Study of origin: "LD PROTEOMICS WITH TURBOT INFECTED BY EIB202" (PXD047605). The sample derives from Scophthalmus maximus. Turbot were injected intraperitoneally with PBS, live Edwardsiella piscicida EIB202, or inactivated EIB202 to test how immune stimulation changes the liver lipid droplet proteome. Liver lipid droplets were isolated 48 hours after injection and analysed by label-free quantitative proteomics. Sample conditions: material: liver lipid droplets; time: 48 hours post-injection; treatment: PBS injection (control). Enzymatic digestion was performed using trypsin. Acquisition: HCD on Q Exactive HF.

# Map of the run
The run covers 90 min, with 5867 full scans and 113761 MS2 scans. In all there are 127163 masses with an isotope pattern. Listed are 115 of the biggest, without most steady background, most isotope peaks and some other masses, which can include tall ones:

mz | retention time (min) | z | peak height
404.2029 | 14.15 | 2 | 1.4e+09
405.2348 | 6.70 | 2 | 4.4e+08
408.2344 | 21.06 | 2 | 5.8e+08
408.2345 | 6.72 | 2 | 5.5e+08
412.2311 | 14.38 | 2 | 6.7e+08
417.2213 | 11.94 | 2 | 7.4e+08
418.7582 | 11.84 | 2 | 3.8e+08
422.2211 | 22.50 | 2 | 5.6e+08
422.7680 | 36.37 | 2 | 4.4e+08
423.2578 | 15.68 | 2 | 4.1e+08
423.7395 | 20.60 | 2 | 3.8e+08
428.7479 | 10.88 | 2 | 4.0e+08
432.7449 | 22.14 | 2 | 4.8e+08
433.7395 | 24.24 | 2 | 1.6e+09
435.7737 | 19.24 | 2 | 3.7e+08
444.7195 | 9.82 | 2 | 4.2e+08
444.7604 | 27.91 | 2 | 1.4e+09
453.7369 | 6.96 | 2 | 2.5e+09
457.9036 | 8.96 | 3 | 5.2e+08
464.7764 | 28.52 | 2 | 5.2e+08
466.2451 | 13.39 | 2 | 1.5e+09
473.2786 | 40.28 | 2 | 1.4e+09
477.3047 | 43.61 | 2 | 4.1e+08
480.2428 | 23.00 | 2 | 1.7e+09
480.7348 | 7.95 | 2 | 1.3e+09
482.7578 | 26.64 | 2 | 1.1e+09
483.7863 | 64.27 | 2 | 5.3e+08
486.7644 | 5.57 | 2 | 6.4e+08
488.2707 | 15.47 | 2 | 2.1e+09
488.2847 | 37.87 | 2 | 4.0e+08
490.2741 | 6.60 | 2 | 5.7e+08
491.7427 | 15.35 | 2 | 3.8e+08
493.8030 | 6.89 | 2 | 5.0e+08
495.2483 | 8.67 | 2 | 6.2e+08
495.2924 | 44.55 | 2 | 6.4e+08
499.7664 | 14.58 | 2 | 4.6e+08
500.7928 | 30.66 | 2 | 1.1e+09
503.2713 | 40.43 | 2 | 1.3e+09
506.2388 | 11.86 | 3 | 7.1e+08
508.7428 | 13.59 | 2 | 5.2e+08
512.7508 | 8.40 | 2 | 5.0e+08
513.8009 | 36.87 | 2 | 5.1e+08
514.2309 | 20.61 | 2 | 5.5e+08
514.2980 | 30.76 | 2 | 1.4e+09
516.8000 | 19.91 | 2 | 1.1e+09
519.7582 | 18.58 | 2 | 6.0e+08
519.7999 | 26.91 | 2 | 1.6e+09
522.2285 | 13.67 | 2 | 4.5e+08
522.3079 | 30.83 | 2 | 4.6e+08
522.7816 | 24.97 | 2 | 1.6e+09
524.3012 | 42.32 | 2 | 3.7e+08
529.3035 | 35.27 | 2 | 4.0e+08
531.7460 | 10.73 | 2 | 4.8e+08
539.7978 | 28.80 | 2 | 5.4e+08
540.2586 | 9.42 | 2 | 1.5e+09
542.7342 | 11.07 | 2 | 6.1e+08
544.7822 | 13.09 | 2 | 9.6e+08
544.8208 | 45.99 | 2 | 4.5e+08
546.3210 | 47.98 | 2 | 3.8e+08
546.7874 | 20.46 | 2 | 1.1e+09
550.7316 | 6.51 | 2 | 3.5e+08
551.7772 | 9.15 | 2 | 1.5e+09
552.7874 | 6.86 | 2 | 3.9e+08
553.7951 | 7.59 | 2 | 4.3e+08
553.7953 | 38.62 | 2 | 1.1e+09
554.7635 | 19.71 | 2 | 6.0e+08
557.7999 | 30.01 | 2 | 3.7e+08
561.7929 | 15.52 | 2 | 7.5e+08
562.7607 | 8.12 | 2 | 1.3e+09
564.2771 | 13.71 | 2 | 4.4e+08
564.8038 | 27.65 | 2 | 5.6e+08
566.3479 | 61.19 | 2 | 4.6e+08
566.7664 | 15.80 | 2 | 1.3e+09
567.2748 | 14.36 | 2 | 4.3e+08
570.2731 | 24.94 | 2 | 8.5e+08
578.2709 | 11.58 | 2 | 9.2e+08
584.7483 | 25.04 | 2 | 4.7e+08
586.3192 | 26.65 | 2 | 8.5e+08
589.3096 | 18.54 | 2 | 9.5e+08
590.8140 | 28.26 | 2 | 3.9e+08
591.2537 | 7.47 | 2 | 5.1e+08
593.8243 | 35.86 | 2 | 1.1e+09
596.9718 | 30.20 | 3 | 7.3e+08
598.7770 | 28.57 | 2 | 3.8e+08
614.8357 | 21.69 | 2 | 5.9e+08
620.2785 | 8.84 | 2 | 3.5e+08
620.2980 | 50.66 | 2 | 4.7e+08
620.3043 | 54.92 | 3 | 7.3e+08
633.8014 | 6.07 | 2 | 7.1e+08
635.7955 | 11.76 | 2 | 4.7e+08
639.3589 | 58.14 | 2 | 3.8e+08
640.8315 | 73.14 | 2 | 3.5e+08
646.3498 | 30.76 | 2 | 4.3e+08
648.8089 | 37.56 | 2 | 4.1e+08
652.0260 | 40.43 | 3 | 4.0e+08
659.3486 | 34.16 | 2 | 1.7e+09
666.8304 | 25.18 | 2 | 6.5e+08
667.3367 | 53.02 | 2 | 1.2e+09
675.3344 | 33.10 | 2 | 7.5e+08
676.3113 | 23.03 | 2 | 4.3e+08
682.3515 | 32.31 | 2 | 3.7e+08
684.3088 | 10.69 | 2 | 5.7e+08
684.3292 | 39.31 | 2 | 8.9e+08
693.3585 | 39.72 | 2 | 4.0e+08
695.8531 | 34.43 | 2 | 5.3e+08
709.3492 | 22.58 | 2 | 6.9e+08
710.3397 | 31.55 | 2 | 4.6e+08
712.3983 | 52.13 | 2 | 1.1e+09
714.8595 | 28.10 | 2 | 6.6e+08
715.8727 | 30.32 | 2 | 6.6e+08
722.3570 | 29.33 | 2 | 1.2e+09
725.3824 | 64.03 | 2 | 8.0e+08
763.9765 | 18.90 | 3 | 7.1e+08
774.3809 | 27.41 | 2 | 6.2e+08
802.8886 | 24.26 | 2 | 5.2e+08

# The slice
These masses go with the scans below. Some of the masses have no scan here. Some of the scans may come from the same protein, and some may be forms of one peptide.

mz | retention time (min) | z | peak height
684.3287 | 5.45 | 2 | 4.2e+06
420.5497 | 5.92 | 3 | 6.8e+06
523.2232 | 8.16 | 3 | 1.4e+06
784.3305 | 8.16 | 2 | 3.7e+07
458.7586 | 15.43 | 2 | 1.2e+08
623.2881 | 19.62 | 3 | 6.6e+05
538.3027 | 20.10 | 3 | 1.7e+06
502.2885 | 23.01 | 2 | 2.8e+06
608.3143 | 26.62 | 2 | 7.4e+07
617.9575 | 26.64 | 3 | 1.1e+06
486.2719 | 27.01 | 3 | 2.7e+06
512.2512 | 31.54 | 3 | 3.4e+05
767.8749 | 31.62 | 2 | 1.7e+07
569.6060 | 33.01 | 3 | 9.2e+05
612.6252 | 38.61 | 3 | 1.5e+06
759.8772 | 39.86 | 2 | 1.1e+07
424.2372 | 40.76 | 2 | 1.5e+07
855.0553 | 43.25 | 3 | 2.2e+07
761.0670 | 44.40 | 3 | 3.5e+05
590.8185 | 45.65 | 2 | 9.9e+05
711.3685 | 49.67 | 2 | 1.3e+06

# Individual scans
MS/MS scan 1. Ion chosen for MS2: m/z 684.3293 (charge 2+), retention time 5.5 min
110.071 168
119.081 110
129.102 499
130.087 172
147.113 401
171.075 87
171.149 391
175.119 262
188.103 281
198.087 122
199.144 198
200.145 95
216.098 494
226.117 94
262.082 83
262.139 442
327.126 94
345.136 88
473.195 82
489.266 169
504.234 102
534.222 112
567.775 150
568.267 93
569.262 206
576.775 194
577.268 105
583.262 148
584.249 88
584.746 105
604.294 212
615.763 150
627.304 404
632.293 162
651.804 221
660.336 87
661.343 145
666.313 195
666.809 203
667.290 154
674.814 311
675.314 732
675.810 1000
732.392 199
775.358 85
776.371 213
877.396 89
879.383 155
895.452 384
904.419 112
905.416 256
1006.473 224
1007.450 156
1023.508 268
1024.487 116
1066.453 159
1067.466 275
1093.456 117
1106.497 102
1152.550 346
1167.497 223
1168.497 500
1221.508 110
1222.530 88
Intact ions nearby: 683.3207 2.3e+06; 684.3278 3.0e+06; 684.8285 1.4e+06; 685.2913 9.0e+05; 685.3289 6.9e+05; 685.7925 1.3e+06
Ions assigned: 129.102 [y1-H2O]; 130.087 [y1-NH3]; 147.113 [y1]; 188.103 [a2]; 198.087 [b2-H2O]; 216.098 [b2]; 262.139 [y2]; 327.126 [b3-H2O]; 345.136 [b3]; 473.195 [b4]; 489.266 [y4]; 567.775 [y9-H2O++]; 568.267 [y9-NH3++]; 576.775 [y9++]; 604.294 [y5]; 627.304 [y10++]; 675.314 [p-H2O++]; 675.810 [p-NH3++]; 732.392 [y6]; 879.383 [b7]; 895.452 [y7]; 1006.473 [y8-NH3]; 1007.450 [b8]; 1023.508 [y8]; 1106.497 [b9]; 1152.550 [y9]
Top hit: NTEQYKDQVDK
Est. probability: 99%
Close rivals: none in contention
Source protein: Myosin-9 (LOC118288546, A0A8D2ZMV8)

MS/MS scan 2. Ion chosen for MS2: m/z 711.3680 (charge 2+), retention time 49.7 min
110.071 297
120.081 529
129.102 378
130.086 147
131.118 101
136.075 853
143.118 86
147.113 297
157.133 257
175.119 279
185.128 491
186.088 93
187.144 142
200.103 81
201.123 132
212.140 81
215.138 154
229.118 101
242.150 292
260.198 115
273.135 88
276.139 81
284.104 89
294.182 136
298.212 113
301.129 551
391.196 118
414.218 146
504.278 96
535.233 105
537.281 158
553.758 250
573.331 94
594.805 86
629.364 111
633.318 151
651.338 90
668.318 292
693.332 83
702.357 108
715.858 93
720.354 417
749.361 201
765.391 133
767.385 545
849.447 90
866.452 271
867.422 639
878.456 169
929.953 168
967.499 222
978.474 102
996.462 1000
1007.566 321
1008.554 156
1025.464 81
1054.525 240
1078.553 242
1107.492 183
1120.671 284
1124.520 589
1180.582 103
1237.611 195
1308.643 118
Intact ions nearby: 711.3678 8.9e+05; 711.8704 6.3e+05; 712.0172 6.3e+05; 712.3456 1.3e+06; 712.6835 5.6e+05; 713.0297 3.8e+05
Ions assigned: 120.081 [Imm-F]; 157.133 [a2]; 175.119 [y1]; 185.128 [b2]; 298.212 [b3]; 391.196 [y3]; 504.278 [y4]; 553.758 [y9-H2O++]; 633.318 [y5]; 702.357 [p-H2O++]; 720.354 [y6]; 867.422 [y7]; 996.462 [y8]; 1107.492 [y9-NH3]; 1124.520 [y9]; 1237.611 [y10]; 1308.643 [y11]
Top hit: LALQEFSELSER
Est. probability: 99%
Close rivals: none in contention
Source protein: non-specific serine/threonine protein kinase (cdc42bpb, A0A8D3AEV4)
Another precursor seems to contribute: FGYSTVVMGASFR, 2+, precursor 711.35. Ions: 537.281 [y5]; 668.318 [y6]; 767.385 [y7]; 866.452 [y8]; 967.499 [y9]

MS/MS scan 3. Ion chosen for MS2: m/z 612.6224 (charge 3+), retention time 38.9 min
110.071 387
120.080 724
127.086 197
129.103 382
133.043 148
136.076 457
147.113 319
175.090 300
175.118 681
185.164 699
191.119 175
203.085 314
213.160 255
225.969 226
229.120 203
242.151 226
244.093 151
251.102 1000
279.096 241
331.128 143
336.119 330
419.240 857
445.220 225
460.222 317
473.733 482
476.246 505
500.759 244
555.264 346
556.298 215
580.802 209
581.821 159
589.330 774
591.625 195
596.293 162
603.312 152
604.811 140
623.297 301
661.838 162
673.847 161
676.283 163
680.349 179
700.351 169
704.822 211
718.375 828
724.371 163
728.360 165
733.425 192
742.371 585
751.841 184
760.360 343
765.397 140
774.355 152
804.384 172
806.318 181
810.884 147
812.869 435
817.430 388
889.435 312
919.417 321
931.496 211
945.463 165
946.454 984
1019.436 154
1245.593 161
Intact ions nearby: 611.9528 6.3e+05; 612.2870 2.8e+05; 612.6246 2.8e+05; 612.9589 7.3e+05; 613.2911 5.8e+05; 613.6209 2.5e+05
Ions assigned: 175.090 [a2]; 175.118 [y1]; 203.085 [b2]; 331.128 [internal QSD]; 460.222 [internal MLQS]; 476.246 [y4]; 589.330 [y5]; 700.351 [y6-H2O]; 718.375 [y6]; 751.841 [y13-H2O++]; 774.355 [b7]; 817.430 [y7]; 931.496 [y8]; 1019.436 [b9]
Top hit: AMLQSDQMNVELTAER
Est. probability: 90%
Close rivals: none in contention
Source protein: Myosin-9 (LOC118288546, A0A8D2ZMV8)

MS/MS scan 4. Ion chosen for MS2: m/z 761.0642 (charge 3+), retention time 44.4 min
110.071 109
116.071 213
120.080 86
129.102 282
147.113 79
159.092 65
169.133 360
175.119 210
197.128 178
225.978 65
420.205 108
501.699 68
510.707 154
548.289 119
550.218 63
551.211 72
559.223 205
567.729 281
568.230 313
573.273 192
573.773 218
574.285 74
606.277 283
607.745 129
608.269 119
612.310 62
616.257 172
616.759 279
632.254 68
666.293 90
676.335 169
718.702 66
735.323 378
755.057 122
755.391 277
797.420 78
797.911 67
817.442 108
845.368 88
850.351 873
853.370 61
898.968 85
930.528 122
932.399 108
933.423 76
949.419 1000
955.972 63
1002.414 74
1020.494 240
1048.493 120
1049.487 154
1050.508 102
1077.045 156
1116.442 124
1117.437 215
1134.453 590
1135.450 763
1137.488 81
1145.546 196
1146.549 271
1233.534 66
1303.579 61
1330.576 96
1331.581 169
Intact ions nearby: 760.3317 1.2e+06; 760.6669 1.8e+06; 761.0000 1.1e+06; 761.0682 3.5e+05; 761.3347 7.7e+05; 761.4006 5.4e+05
Ions assigned: 110.071 [Imm-H]; 175.119 [y1]; 612.310 [b10++]; 676.335 [b11++]; 755.057 [p-H2O+++]; 755.391 [p-NH3+++]; 817.442 [y7]; 930.528 [y8]; 955.972 [y16++]; 1020.494 [y17++]; 1077.045 [y18++]
Top hit: KLEDSDRLEHQLEEAVTLR
Est. probability: 90%
Close rivals: none in contention
Source protein: non-specific serine/threonine protein kinase (cdc42bpb, A0A8D3AEV4)
Another precursor seems to contribute: NPEYHGFSSDPVVDEWNMR, 3+, precursor 760.34. Ions: 420.205 [y3]; 735.323 [y5]; 850.351 [y6]; 949.419 [y7]; 1048.493 [y8]; 1134.453 [b10]; 1145.546 [y9]; 1330.576 [b12]

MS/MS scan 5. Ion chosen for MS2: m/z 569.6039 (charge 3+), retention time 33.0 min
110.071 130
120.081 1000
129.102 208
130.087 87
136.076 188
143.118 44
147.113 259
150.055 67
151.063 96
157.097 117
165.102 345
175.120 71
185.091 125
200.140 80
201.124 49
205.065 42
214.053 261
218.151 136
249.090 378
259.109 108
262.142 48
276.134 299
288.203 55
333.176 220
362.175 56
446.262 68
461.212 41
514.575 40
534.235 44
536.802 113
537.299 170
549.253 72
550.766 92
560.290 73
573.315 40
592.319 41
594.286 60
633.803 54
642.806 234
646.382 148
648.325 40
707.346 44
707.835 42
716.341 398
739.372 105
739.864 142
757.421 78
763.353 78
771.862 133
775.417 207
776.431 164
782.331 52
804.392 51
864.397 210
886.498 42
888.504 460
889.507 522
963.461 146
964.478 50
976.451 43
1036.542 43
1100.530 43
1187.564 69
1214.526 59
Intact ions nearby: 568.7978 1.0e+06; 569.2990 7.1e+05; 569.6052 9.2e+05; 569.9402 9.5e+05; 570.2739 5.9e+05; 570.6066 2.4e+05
Ions assigned: 110.071 [Imm-H]; 120.081 [Imm-F]; 129.102 [y1-H2O]; 130.087 [y1-NH3]; 147.113 [y1]; 157.097 [internal PS-CO]; 185.091 [internal PS]; 200.140 [y2-H2O]; 201.124 [y2-NH3]; 218.151 [y2]; 259.109 [b2-NH3]; 276.134 [b2]; 333.176 [y3]; 549.253 [y5]; 550.766 [y10++]; 594.286 [y11++]; 633.803 [y12-H2O++]; 642.806 [y12++]; 648.325 [y6]; 707.346 [y13-H2O++]; 707.835 [y13-NH3++]; 716.341 [y13++]; 763.353 [y7]; 771.862 [y14-NH3++]; 864.397 [y8]; 963.461 [y9]; 1100.530 [y10]; 1187.564 [y11]
Top hit: FQFPSHVTDVSEDAK
Est. probability: 99%
Close rivals: none in contention
Source protein: non-specific serine/threonine protein kinase (cdc42bpb, A0A8D3AEV4)

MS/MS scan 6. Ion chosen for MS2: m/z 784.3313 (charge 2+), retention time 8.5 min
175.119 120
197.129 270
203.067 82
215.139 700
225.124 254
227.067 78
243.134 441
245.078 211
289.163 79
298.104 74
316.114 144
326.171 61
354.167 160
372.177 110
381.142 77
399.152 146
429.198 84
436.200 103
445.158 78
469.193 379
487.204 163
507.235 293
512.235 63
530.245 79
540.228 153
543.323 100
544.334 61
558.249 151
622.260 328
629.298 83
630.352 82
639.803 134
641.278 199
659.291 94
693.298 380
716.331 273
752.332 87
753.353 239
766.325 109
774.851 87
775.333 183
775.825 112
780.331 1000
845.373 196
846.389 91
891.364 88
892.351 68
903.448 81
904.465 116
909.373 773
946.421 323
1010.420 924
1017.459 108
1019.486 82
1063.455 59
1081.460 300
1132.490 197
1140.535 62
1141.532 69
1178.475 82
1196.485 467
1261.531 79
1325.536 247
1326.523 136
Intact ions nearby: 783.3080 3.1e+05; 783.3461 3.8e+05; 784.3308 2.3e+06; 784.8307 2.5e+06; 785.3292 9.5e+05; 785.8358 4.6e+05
Ions assigned: 175.119 [y1]; 215.139 [a2]; 225.124 [b2-H2O]; 227.067 [internal ED-H2O]; 243.134 [b2]; 245.078 [internal ED]; 289.163 [y2]; 298.104 [internal EDA-H2O]; 316.114 [internal EDA]; 354.167 [b3-H2O]; 372.177 [b3]; 429.198 [internal LEDA]; 436.200 [y3]; 469.193 [b4-H2O]; 487.204 [b4]; 507.235 [y4]; 540.228 [b5-H2O]; 622.260 [y5]; 629.298 [y6-CH4SO]; 641.278 [b6-H2O]; 659.291 [b6]; 693.298 [y6]; 716.331 [y7-CH4SO]; 752.332 [p-CH4SO++]; 775.333 [p-H2O++]; 775.825 [p-NH3++]; 780.331 [y7]; 845.373 [y8-CH4SO]; 891.364 [y8-H2O]; 892.351 [y8-NH3]; 909.373 [y8]; 946.421 [y9-CH4SO]; 1010.420 [y9]; 1017.459 [y10-CH4SO]; 1063.455 [y10-H2O]; 1081.460 [y10]; 1132.490 [y11-CH4SO]; 1178.475 [y11-H2O]; 1196.485 [y11]; 1261.531 [y12-CH4SO]; 1325.536 [y12]
Top hit: ELEDATESADAM(+15.99)NR
Est. probability: 99%
Close rivals: none in contention
Source protein: Myosin-9 (LOC118288546, A0A8D2ZMV8)

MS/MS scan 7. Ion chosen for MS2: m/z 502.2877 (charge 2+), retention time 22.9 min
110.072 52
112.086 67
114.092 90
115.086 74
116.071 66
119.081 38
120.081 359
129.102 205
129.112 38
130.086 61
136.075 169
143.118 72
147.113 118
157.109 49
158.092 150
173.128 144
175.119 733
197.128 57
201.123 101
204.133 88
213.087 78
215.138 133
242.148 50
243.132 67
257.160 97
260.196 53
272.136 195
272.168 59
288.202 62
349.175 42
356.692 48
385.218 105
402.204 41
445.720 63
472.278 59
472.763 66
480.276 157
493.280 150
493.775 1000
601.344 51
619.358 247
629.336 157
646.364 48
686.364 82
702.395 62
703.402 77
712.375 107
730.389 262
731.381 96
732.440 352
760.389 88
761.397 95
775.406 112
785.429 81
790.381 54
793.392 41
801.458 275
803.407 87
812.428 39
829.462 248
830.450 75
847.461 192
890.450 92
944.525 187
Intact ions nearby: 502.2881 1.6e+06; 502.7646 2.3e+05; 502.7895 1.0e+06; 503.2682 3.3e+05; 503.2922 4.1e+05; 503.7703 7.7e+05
Ions assigned: 112.086 [Imm-R-NH3]; 120.081 [Imm-F]; 129.112 [a1]; 157.109 [y1-H2O]; 158.092 [y1-NH3]; 173.128 [internal TV-CO]; 175.119 [y1]; 201.123 [internal TV]; 257.160 [y2-NH3]; 272.136 [b2]; 356.692 [b6-H2O++]; 385.218 [b3]; 493.280 [p-H2O++]; 493.775 [p-NH3++]; 601.344 [y5-H2O]; 619.358 [y5]; 629.336 [b5]; 702.395 [a6]; 712.375 [b6-H2O]; 730.389 [b6]; 732.440 [y6]; 801.458 [a7]; 812.428 [b7-NH3]; 829.462 [b7]; 830.450 [y7-NH3]; 847.461 [y7]
Top hit: RDLPFTVR
Est. probability: 99%
Close rivals: none in contention
Source protein: Myosin-9 (LOC118288546, A0A8D2ZMV8)

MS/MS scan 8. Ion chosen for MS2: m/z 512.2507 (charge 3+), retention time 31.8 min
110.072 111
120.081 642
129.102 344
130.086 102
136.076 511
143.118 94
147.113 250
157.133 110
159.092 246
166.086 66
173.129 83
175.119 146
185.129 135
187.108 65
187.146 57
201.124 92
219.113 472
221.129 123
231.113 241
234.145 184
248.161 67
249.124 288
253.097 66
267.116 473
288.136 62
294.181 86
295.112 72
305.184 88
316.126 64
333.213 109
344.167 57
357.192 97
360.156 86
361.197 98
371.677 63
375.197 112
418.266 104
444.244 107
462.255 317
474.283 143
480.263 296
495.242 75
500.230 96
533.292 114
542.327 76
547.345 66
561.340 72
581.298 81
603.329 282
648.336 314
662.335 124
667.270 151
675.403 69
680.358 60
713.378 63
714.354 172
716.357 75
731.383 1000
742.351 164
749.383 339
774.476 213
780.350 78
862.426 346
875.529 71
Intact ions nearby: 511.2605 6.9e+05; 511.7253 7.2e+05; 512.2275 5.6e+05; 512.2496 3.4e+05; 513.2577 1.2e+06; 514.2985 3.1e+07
Ions assigned: 157.133 [a2]; 175.119 [y1]; 185.129 [b2]; 667.270 [y5]; 716.357 [y6-CH4SO]; 780.350 [y6]
Top hit: IAALEEQLDM(+15.99)ETR
Est. probability: 75%
Close rivals: something unlisted [25%]
Source protein: Myosin-9 (LOC118288546, A0A8D2ZMV8), if the peptide is right
Another precursor seems to contribute: EFTWEVSK, 2+, precursor 513.25. Ions: 147.113 [y1]; 234.145 [y2]; 333.213 [y3]; 462.255 [y4]; 648.336 [y5]; 749.383 [y6]

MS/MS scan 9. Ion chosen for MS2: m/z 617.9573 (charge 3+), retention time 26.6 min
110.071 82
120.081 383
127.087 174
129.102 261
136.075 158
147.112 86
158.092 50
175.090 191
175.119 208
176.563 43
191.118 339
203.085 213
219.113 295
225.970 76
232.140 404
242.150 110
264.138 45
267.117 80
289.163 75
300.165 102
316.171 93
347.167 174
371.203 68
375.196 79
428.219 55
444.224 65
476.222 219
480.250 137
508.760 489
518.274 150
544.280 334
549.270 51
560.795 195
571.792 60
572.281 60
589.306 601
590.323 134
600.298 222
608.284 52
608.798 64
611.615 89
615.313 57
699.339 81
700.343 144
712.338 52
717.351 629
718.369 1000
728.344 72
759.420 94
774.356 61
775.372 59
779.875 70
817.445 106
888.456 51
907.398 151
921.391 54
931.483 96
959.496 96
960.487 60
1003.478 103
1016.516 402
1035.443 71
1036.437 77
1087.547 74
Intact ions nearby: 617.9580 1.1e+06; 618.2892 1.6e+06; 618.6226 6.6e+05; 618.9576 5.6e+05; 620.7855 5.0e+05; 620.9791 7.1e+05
Against scan 3, the neutral mass is about 16.00 Da heavier. Shared peaks include scan 3's b2, b7, y1, y6, y7 and y8. Moved by the same mass: that scan's b9 to 1035.443.
Ions assigned: 158.092 [y1-NH3]; 175.090 [a2]; 175.119 [y1]; 203.085 [b2]; 316.171 [b3]; 375.196 [y3]; 444.224 [b4]; 718.369 [y6]; 774.356 [b7]; 817.445 [y7]; 921.391 [b8]; 931.483 [y8]; 1035.443 [b9]; 1036.437 [b9 iso1]
Top hit: AMLQSDQM(+15.99)NVELTAER
Est. probability: 99%
Close rivals: none in contention
Source protein: Myosin-9 (LOC118288546, A0A8D2ZMV8)

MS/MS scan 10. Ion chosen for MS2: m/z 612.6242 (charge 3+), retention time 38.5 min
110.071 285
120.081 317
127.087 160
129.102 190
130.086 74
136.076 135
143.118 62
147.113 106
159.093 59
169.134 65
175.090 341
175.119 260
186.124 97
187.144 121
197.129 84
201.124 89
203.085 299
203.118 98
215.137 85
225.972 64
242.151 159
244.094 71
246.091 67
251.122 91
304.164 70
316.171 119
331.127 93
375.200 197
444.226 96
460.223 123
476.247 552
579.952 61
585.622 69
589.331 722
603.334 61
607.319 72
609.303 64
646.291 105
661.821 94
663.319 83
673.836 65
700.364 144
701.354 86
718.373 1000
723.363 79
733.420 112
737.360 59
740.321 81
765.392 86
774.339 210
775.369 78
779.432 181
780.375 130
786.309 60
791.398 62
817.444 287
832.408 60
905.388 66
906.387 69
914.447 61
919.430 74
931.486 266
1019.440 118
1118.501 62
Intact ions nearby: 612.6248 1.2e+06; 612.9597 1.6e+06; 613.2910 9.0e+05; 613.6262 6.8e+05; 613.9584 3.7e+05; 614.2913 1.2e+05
The same precursor as scan 3 and at about the same time. Recurring here: scan 3's b7, b9, y1, y4, y5, y6, y7 and y8.
Ions assigned: 175.090 [a2]; 175.119 [y1]; 187.144 [internal LT-CO]; 197.129 [internal LT-H2O]; 203.085 [b2]; 215.137 [internal LT]; 242.151 [internal LQ]; 244.094 [internal DQ]; 246.091 [internal MN]; 304.164 [y2]; 316.171 [b3]; 331.127 [internal QSD]; 375.200 [y3]; 444.226 [b4]; 460.223 [internal MLQS]; 476.247 [y4]; 589.331 [y5]; 646.291 [b6]; 700.364 [y6-H2O]; 701.354 [y6-NH3]; 718.373 [y6]; 774.339 [b7]; 817.444 [y7]; 905.388 [b8]; 906.387 [b8 iso1]; 931.486 [y8]; 1019.440 [b9]; 1118.501 [b10]
Top hit: AMLQSDQMNVELTAER
Est. probability: 99%
Close rivals: none in contention
Source protein: Myosin-9 (LOC118288546, A0A8D2ZMV8)

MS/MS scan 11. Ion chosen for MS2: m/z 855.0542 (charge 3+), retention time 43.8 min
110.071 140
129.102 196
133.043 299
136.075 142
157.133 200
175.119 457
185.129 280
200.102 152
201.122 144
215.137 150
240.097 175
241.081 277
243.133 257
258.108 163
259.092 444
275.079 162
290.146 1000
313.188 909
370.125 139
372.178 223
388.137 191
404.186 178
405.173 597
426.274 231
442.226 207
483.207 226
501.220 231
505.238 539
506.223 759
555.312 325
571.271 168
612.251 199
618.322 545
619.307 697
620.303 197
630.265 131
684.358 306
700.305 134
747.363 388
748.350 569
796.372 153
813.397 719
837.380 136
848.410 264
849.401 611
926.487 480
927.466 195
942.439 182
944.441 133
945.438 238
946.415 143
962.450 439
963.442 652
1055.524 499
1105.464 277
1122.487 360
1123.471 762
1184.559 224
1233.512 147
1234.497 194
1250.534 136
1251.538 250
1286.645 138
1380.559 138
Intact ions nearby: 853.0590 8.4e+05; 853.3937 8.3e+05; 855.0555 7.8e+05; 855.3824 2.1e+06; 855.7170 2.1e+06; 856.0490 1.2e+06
Ions assigned: 133.043 [Imm-C(cam)]; 157.133 [a2]; 175.119 [y1]; 185.129 [b2]; 200.102 [internal AQ]; 215.137 [internal LT]; 240.097 [internal EQ-H2O]; 241.081 [internal EE-H2O]; 243.133 [internal LE]; 258.108 [internal EQ]; 259.092 [internal EE]; 275.079 [internal C(+57.02)N]; 290.146 [y2]; 313.188 [b3]; 370.125 [internal EEE-H2O]; 372.178 [internal LEE]; 388.137 [internal EEE]; 404.186 [y3]; 426.274 [b4]; 442.226 [internal AQLE]; 501.220 [internal LEEE]; 505.238 [y4]; 555.312 [b5]; 618.322 [y5]; 684.358 [b6]; 747.363 [y6]; 796.372 [b7-NH3]; 813.397 [b7]; 848.410 [y7]; 926.487 [b8]; 944.441 [y8-H2O]; 945.438 [y8-NH3]; 962.450 [y8]; 1055.524 [b9]; 1105.464 [y9-NH3]; 1122.487 [y9]; 1184.559 [b10]; 1233.512 [y10-NH3]; 1250.534 [y10]
Top hit: IAQLEEELEEEQC(+57.02)NTELTNDR
Est. probability: 99%
Close rivals: none in contention
Source protein: Myosin-9 (LOC118288546, A0A8D2ZMV8)

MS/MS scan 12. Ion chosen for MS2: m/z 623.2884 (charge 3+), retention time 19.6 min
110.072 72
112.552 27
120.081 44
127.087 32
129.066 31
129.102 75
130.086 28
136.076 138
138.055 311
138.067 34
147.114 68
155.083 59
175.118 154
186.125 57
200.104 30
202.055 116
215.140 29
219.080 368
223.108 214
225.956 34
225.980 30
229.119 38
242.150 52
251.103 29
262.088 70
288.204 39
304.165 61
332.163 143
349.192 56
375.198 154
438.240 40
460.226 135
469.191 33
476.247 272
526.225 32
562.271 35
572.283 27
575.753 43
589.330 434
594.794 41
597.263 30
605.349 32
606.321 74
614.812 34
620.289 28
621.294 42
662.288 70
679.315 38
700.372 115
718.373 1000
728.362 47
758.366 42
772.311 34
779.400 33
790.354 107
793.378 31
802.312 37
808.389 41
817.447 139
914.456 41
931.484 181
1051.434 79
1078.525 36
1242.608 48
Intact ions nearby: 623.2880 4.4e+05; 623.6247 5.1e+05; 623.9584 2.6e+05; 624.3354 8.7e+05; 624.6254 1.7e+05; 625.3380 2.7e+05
Against scan 9, this peptide measures about 15.99 Da heavier. Recurring here: that scan's y1, y3, y6, y7 and y8. Shifted by that mass: scan 9's b2 to 219.080, b3 to 332.163, b4 to 460.226, b7 to 790.354, b9 to 1051.434.
Ions assigned: 155.083 [b2-CH4SO]; 175.118 [y1]; 215.140 [internal LT]; 219.080 [b2]; 229.119 [internal VE]; 242.150 [internal LQ]; 262.088 [internal M(+15.99)N]; 304.165 [y2]; 332.163 [b3]; 375.198 [y3]; 460.226 [b4]; 476.247 [y4]; 589.330 [y5]; 594.794 [y10-H2O++]; 662.288 [b6]; 700.372 [y6-H2O]; 718.373 [y6]; 790.354 [b7]; 817.447 [y7]; 914.456 [y8-NH3]; 931.484 [y8]; 1051.434 [b9]; 1078.525 [y9]
Top hit: AM(+15.99)LQSDQM(+15.99)NVELTAER
Est. probability: 99%
Close rivals: none in contention
Source protein: Myosin-9 (LOC118288546, A0A8D2ZMV8)

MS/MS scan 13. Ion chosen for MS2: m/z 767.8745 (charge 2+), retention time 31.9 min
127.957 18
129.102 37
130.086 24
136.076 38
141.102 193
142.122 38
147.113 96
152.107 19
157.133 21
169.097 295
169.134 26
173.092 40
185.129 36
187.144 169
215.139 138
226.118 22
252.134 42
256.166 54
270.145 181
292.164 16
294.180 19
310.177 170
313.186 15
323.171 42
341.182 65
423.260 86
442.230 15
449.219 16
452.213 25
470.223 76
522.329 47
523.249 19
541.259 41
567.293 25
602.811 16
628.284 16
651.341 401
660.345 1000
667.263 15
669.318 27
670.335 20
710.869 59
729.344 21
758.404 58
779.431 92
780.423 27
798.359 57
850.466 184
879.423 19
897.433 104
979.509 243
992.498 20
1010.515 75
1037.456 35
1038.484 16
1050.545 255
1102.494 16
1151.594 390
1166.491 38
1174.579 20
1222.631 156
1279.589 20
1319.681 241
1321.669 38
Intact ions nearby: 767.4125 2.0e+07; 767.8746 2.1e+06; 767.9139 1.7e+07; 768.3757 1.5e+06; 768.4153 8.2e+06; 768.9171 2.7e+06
Ions assigned: 157.133 [a2]; 185.129 [b2]; 256.166 [b3]; 667.263 [y5]; 850.466 [b8-H2O]; 1037.456 [y8]; 1102.494 [y9-CH4SO]; 1166.491 [y9]; 1279.589 [y10]
Top hit: IAALEEQLDM(+15.99)ETR
Est. probability: 90%
Close rivals: none in contention
Source protein: Myosin-9 (LOC118288546, A0A8D2ZMV8)
Another precursor seems to contribute: LTPATAEAQEVIYK, 2+, precursor 767.41. Ions: 147.113 [y1]; 215.139 [b2]; 310.177 [y2]; 423.260 [y3]; 522.329 [y4]; 779.431 [y6]; 979.509 [y8]; 1050.545 [y9]; 1151.594 [y10]; 1222.631 [y11]; 1319.681 [y12]

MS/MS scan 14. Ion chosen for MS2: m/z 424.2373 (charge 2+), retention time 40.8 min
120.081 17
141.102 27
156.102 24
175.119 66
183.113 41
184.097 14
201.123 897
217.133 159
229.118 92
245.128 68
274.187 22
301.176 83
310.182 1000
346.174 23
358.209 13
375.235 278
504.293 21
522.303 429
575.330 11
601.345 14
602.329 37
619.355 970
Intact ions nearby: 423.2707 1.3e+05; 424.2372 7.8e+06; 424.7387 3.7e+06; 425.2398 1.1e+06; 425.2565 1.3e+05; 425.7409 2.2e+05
Against scan 7, this peptide measures about 156.10 Da lighter. Recurring here: that scan's y1 and y5. Moved by the same mass: that scan's b3 to 229.118 (b2 here).
Ions assigned: 120.081 [Imm-F]; 175.119 [y1]; 201.123 [a2]; 217.133 [internal PF-CO]; 229.118 [b2]; 245.128 [internal PF]; 274.187 [y2]; 301.176 [y5-H2O++]; 310.182 [y5++]; 346.174 [internal PFT]; 358.209 [y3-NH3]; 375.235 [y3]; 504.293 [y4-H2O]; 522.303 [y4]; 601.345 [y5-H2O]; 602.329 [y5-NH3]; 619.355 [y5]
Top hit: DLPFTVR
Est. probability: 99%
Close rivals: none in contention
Source protein: Myosin-9 (LOC118288546, A0A8D2ZMV8)

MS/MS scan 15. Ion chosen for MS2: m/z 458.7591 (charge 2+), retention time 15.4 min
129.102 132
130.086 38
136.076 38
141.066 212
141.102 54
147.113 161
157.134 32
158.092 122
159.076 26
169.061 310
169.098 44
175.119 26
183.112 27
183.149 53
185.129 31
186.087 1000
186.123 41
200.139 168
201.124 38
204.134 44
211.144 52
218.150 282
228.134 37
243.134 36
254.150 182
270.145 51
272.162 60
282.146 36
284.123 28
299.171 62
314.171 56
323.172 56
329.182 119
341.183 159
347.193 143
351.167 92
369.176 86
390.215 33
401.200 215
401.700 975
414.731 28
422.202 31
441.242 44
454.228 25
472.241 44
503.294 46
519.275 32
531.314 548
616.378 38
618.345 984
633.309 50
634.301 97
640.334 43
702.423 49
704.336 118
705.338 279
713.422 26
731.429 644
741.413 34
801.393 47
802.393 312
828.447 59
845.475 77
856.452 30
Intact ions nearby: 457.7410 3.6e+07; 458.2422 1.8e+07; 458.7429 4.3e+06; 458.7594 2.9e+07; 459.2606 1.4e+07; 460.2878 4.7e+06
Ions assigned: 129.102 [y1-H2O]; 130.086 [y1-NH3]; 141.066 [internal SA-H2O]; 147.113 [y1]; 157.134 [internal AL-CO]; 158.092 [a2]; 159.076 [internal SA]; 169.061 [b2-NH3]; 185.129 [internal AL]; 186.087 [b2]; 200.139 [y2-H2O]; 201.124 [y2-NH3]; 218.150 [y2]; 228.134 [internal NL]; 243.134 [internal LE]; 254.150 [internal LSA-H2O]; 272.162 [internal LSA]; 282.146 [b3-NH3]; 299.171 [b3]; 314.171 [internal ALE]; 329.182 [y3-H2O]; 347.193 [y3]; 369.176 [b4-NH3]; 401.200 [internal SALE]; 414.731 [y8-NH3++]; 531.314 [y5]; 618.345 [y6]; 713.422 [y7-H2O]; 731.429 [y7]; 828.447 [y8-NH3]; 845.475 [y8]
Top hit: ANLSALEAK
Est. probability: 99%
Close rivals: none in contention
Source protein: Myosin-9 (LOC118288546, A0A8D2ZMV8)

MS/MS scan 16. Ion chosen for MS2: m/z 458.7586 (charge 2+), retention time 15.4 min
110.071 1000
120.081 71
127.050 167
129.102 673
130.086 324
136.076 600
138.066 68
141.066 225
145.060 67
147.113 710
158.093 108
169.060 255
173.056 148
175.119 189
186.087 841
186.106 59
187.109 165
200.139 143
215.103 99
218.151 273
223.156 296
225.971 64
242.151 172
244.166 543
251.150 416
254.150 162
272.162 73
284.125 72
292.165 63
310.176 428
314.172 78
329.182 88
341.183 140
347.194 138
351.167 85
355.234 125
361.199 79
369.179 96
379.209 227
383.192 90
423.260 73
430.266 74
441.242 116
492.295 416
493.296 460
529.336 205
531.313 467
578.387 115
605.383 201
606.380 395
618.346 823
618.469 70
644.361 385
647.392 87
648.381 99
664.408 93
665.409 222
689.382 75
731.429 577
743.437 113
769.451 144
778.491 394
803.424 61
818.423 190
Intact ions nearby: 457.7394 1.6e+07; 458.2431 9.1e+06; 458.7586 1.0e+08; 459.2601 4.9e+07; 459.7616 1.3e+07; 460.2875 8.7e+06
The same precursor as scan 15 and at about the same time. The peaks in common include that scan's b2, y1, y2, y3, y5, y6 and y7.
Ions assigned: 129.102 [y1-H2O]; 130.086 [y1-NH3]; 147.113 [y1]; 158.093 [a2]; 169.060 [b2-NH3]; 186.087 [b2]; 200.139 [y2-H2O]; 218.151 [y2]; 254.150 [internal LSA-H2O]; 272.162 [internal LSA]; 314.172 [internal ALE]; 329.182 [y3-H2O]; 347.194 [y3]; 369.179 [b4-NH3]; 531.313 [y5]; 618.346 [y6]; 731.429 [y7]
Top hit: ANLSALEAK
Est. probability: 99%
Close rivals: none in contention
Source protein: Myosin-9 (LOC118288546, A0A8D2ZMV8)

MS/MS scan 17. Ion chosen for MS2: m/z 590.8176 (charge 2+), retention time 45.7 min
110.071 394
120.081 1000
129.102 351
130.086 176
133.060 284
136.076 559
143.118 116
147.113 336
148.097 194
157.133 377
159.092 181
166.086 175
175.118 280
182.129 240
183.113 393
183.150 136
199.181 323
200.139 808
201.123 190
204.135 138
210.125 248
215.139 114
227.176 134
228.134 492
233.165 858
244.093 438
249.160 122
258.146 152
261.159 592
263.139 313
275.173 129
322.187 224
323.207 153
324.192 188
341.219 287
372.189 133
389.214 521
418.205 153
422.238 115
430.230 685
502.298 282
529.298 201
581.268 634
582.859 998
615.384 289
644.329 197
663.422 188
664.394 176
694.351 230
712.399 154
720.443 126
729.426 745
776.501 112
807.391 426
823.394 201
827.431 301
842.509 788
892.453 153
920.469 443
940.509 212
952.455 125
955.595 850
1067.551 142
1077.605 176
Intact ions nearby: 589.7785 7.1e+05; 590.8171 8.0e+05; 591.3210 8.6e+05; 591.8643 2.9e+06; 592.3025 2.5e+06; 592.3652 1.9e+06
Ions assigned: 120.081 [Imm-F]; 129.102 [y1-H2O]; 130.086 [y1-NH3]; 136.076 [Imm-Y]; 147.113 [y1]; 204.135 [y2]; 233.165 [a2]; 261.159 [b2]; 430.230 [y4]; 529.298 [y5]; 644.329 [y6]; 807.391 [y7]; 920.469 [y8]; 1067.551 [y9]
Top hit: LFLYDVPEGK
Est. probability: 99%
Close rivals: none in contention
Source protein: non-specific serine/threonine protein kinase (cdc42bpb, A0A8D3AEV4)
Another precursor seems to contribute: AIIAHLTVEEIYQDR, 3+, precursor 590.98. Ions: 175.118 [y1]; 418.205 [y3]; 581.268 [y4]; 694.351 [y5]; 720.443 [b7]; 823.394 [y6]

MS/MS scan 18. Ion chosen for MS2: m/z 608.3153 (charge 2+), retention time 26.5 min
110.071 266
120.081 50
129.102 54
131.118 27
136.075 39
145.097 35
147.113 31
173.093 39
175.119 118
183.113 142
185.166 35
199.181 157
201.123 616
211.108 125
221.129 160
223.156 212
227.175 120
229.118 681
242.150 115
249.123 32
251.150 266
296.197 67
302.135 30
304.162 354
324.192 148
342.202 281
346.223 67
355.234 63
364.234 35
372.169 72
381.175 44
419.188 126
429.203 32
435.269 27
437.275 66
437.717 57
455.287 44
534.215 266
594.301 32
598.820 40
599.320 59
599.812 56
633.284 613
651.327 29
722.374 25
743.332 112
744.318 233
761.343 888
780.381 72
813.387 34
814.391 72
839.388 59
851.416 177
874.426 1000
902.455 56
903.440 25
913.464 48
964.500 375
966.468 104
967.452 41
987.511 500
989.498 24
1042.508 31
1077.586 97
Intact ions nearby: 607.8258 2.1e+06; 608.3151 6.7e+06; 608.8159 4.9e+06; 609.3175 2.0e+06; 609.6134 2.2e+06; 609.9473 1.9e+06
Ions assigned: 175.119 [y1]; 199.181 [internal LL-CO]; 201.123 [a2]; 211.108 [b2-H2O]; 227.175 [internal LL]; 229.118 [b2]; 242.150 [internal LQ]; 304.162 [y2]; 324.192 [b3-H2O]; 342.202 [b3]; 355.234 [internal LLQ]; 372.169 [y6-H2O++]; 381.175 [y6++]; 419.188 [y3]; 429.203 [y7-NH3++]; 437.275 [b4-H2O]; 437.717 [y7++]; 455.287 [b4]; 534.215 [y4]; 633.284 [y5]; 743.332 [y6-H2O]; 744.318 [y6-NH3]; 761.343 [y6]; 874.426 [y7]; 987.511 [y8]
Top hit: EVLLQVDDER
Est. probability: 50%
Close rivals: EVILQVDDER [50%]
Mass alone cannot separate the I and L versions.
Source protein: Myosin-9 (LOC118288546, A0A8D2ZMV8)

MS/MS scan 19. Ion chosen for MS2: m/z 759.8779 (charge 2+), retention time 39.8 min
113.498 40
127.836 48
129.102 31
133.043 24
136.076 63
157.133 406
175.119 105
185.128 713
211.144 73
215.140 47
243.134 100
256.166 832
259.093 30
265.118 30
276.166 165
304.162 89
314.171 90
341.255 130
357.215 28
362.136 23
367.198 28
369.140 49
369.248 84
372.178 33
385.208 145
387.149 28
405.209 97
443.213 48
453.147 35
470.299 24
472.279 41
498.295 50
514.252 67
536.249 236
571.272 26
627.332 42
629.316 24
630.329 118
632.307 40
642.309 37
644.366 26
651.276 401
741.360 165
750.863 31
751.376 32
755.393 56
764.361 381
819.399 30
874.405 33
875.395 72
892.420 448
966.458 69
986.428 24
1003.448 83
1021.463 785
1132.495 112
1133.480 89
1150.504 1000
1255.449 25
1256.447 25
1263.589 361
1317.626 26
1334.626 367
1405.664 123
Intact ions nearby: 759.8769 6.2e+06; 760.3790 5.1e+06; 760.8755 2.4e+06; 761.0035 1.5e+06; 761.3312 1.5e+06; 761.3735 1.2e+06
Against scan 13, the neutral mass is about 15.99 Da lighter. The peaks in common include that scan's b2 and b3. Moved by the same mass: scan 13's y5 to 651.276, y8 to 1021.463, y9 to 1150.504, y10 to 1263.589.
Ions assigned: 157.133 [a2]; 175.119 [y1]; 185.128 [b2]; 215.140 [internal LE-CO]; 243.134 [internal LE]; 256.166 [b3]; 259.093 [internal EE]; 276.166 [y2]; 314.171 [internal ALE]; 341.255 [a4]; 362.136 [internal MET]; 369.140 [internal EEQ-H2O]; 369.248 [b4]; 372.178 [internal LEE]; 385.208 [internal AALE]; 387.149 [internal EEQ]; 405.209 [y3]; 443.213 [internal ALEE]; 470.299 [a5]; 498.295 [b5]; 536.249 [y4]; 627.332 [b6]; 651.276 [y5]; 755.393 [b7]; 764.361 [y6]; 874.405 [y7-H2O]; 875.395 [y7-NH3]; 892.420 [y7]; 1003.448 [y8-H2O]; 1021.463 [y8]; 1132.495 [y9-H2O]; 1133.480 [y9-NH3]; 1150.504 [y9]; 1263.589 [y10]; 1334.626 [y11]; 1405.664 [y12]
Top hit: IAALEEQLDMETR
Est. probability: 99%
Close rivals: none in contention
Source protein: Myosin-9 (LOC118288546, A0A8D2ZMV8)

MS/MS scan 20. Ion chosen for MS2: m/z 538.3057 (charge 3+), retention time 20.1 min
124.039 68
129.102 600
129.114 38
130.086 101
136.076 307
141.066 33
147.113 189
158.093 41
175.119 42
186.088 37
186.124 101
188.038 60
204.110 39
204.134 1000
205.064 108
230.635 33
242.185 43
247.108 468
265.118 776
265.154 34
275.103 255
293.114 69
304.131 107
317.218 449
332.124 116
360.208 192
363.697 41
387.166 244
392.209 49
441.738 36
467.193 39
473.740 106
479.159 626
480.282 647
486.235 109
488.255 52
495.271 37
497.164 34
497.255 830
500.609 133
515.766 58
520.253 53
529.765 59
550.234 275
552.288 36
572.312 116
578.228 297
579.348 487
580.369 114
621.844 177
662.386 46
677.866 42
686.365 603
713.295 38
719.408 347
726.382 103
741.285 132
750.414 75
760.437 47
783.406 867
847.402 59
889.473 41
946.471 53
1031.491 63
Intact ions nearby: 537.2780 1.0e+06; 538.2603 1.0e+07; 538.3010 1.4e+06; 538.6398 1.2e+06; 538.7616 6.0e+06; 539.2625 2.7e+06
Ions assigned: 129.114 [Imm-R]; 158.093 [y1-NH3]; 175.119 [y1]; 230.635 [y3++]; 242.185 [b2]; 500.609 [y12+++]; 515.766 [y8++]; 572.312 [y9++]; 621.844 [y10++]; 686.365 [y11++]; 750.414 [y12++]
Top hit: LKEVLLQVDDERR
Est. probability: 45%
Close rivals: LKEVILQVDDERR [45%]
Mass alone cannot separate the I and L versions.
Source protein: Myosin-9 (LOC118288546, A0A8D2ZMV8)
Another precursor seems to contribute: EYGM(+15.99)VYLGK, 2+, precursor 538.26. Ions: 147.113 [y1]; 204.134 [y2]; 293.114 [b2]; 317.218 [y3]; 480.282 [y4]; 579.348 [y5]; 726.382 [y6]; 783.406 [y7]; 946.471 [y8]

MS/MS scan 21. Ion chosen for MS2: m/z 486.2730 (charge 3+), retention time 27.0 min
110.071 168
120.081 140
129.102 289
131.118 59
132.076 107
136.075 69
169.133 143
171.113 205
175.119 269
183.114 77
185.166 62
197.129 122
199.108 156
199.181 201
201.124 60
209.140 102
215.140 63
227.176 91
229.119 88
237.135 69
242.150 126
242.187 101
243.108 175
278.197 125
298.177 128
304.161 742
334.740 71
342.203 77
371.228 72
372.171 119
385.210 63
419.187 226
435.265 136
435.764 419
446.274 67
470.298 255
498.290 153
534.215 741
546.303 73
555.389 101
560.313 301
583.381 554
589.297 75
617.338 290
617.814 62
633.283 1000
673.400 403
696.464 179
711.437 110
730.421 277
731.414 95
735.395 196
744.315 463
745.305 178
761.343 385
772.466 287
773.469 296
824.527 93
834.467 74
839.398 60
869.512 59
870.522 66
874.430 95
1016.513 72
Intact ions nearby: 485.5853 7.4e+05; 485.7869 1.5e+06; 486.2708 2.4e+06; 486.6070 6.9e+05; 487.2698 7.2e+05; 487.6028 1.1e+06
Ions assigned: 175.119 [y1]; 199.181 [internal LL-CO]; 201.124 [internal EV-CO]; 227.176 [internal LL]; 229.119 [internal EV]; 242.150 [internal LQ]; 242.187 [b2]; 304.161 [y2]; 342.203 [internal EVL]; 371.228 [b3]; 372.171 [y6-H2O++]; 419.187 [y3]; 470.298 [b4]; 534.215 [y4]; 555.389 [a5]; 583.381 [b5]; 633.283 [y5]; 696.464 [b6]; 744.315 [y6-NH3]; 761.343 [y6]; 824.527 [b7]; 874.430 [y7]
Top hit: LKEVLLQVDDER
Est. probability: 50%
Close rivals: LKEVILQVDDER [50%]
Mass alone cannot separate the I and L versions.
Source protein: Myosin-9 (LOC118288546, A0A8D2ZMV8)

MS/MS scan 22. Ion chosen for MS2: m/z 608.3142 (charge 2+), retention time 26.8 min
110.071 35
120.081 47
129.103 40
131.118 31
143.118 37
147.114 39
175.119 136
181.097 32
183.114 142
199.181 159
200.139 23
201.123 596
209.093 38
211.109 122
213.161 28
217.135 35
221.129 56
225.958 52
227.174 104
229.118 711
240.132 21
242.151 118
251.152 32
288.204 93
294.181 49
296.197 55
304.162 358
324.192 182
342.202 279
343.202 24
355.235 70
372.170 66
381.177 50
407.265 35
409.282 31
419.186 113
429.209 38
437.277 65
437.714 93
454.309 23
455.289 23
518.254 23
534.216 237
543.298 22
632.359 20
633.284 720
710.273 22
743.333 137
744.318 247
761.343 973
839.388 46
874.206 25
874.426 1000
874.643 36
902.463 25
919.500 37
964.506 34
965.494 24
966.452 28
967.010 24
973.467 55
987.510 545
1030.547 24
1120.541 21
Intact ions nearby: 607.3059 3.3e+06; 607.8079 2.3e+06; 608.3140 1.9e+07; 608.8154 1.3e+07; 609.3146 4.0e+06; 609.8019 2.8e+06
Ions assigned: 175.119 [y1]; 199.181 [internal LL-CO]; 201.123 [a2]; 211.109 [b2-H2O]; 213.161 [internal VL]; 227.174 [internal LL]; 229.118 [b2]; 242.151 [internal LQ]; 304.162 [y2]; 324.192 [b3-H2O]; 342.202 [b3]; 355.235 [internal LLQ]; 372.170 [y6-H2O++]; 381.177 [y6++]; 419.186 [y3]; 437.277 [b4-H2O]; 437.714 [y7++]; 455.289 [b4]; 534.216 [y4]; 633.284 [y5]; 743.333 [y6-H2O]; 744.318 [y6-NH3]; 761.343 [y6]; 874.426 [y7]; 987.510 [y8]
Top hit: EVLLQVDDER
Est. probability: 50%
Close rivals: EVILQVDDER [50%]
Mass alone cannot separate the I and L versions.
Source protein: Myosin-9 (LOC118288546, A0A8D2ZMV8)

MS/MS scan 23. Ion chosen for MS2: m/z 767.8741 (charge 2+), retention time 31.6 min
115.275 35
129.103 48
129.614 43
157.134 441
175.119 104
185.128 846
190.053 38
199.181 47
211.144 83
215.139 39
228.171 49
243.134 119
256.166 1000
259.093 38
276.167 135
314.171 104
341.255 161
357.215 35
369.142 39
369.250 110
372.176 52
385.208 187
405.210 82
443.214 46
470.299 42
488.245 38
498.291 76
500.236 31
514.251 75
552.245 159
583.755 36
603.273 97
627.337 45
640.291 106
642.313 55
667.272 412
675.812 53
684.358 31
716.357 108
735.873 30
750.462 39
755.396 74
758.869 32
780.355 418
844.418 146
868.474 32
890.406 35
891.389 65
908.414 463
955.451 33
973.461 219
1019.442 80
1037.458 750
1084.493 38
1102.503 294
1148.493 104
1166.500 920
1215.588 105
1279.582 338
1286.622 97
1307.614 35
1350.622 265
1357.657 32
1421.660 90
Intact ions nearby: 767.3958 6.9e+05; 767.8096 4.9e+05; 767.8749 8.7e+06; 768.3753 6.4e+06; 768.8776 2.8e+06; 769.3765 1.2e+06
The same precursor as scan 13 and at about the same time. The peaks in common include that scan's b2, b3, y5, y8, y9 and y10.
Ions assigned: 157.134 [a2]; 175.119 [y1]; 185.128 [b2]; 215.139 [internal LE-CO]; 228.171 [a3]; 243.134 [internal LE]; 256.166 [b3]; 259.093 [internal EE]; 276.167 [y2]; 314.171 [internal ALE]; 341.255 [a4]; 369.250 [b4]; 372.176 [internal LEE]; 385.208 [internal AALE]; 405.210 [y3]; 443.214 [internal ALEE]; 470.299 [a5]; 488.245 [y4-CH4SO]; 498.291 [b5]; 500.236 [internal LEEQ]; 552.245 [y4]; 583.755 [y9++]; 603.273 [y5-CH4SO]; 627.337 [b6]; 640.291 [y10++]; 667.272 [y5]; 675.812 [y11++]; 716.357 [y6-CH4SO]; 735.873 [p-CH4SO++]; 755.396 [b7]; 758.869 [p-H2O++]; 780.355 [y6]; 844.418 [y7-CH4SO]; 868.474 [b8]; 890.406 [y7-H2O]; 891.389 [y7-NH3]; 908.414 [y7]; 973.461 [y8-CH4SO]; 1019.442 [y8-H2O]; 1037.458 [y8]; 1102.503 [y9-CH4SO]; 1148.493 [y9-H2O]; 1166.500 [y9]; 1215.588 [y10-CH4SO]; 1279.582 [y10]; 1286.622 [y11-CH4SO]; 1350.622 [y11]; 1357.657 [y12-CH4SO]; 1421.660 [y12]
Top hit: IAALEEQLDM(+15.99)ETR
Est. probability: 99%
Close rivals: none in contention
Source protein: Myosin-9 (LOC118288546, A0A8D2ZMV8)

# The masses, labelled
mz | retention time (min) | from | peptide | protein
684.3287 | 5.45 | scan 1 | NTEQYKDQVDK | Myosin-9 (A0A8D2ZMV8)
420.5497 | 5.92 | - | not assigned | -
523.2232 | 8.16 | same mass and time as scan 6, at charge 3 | ELEDATESADAM(+15.99)NR | Myosin-9 (A0A8D2ZMV8)
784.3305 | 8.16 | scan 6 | ELEDATESADAM(+15.99)NR | Myosin-9 (A0A8D2ZMV8)
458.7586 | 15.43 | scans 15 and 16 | ANLSALEAK | Myosin-9 (A0A8D2ZMV8)
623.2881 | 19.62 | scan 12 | AM(+15.99)LQSDQM(+15.99)NVELTAER | Myosin-9 (A0A8D2ZMV8)
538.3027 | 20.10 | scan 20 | LKEVLLQVDDERR (I or L uncertain) | Myosin-9 (A0A8D2ZMV8)
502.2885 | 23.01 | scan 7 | RDLPFTVR | Myosin-9 (A0A8D2ZMV8)
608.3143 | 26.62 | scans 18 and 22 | EVLLQVDDER (I or L uncertain) | Myosin-9 (A0A8D2ZMV8)
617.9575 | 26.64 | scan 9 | AMLQSDQM(+15.99)NVELTAER | Myosin-9 (A0A8D2ZMV8)
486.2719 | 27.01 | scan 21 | LKEVLLQVDDER (I or L uncertain) | Myosin-9 (A0A8D2ZMV8)
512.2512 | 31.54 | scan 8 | IAALEEQLDM(+15.99)ETR (uncertain) | Myosin-9 (A0A8D2ZMV8), if the peptide is right
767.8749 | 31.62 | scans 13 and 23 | IAALEEQLDM(+15.99)ETR | Myosin-9 (A0A8D2ZMV8)
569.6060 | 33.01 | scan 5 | FQFPSHVTDVSEDAK | cdc42bpb
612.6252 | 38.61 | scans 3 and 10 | AMLQSDQMNVELTAER | Myosin-9 (A0A8D2ZMV8)
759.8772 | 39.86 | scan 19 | IAALEEQLDMETR | Myosin-9 (A0A8D2ZMV8)
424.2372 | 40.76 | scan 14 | DLPFTVR | Myosin-9 (A0A8D2ZMV8)
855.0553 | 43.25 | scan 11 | IAQLEEELEEEQC(+57.02)NTELTNDR | Myosin-9 (A0A8D2ZMV8)
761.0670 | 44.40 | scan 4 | KLEDSDRLEHQLEEAVTLR | cdc42bpb
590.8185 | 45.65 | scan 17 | LFLYDVPEGK | cdc42bpb
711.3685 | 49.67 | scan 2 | LALQEFSELSER | cdc42bpb

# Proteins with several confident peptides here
- Scans 1, 3, 6, 7, 9, 10, 11, 12, 13, 14, 15, 16, 18, 19, 20, 21, 22 and 23: 11 peptides of Myosin-9 (LOC118288546, A0A8D2ZMV8). These scans cover residues 1734-1754, 1758-1773, 1810-1831, 1847-1870, 1902-1915 and 1926-1933 of its 1959 residues. Scan 8 may belong here too.
- Scans 2, 4, 5 and 17: 4 peptides of non-specific serine/threonine protein kinase (cdc42bpb, A0A8D3AEV4). These scans cover residues 298-312, 490-508, 562-573 and 1132-1141 of its 1712 residues.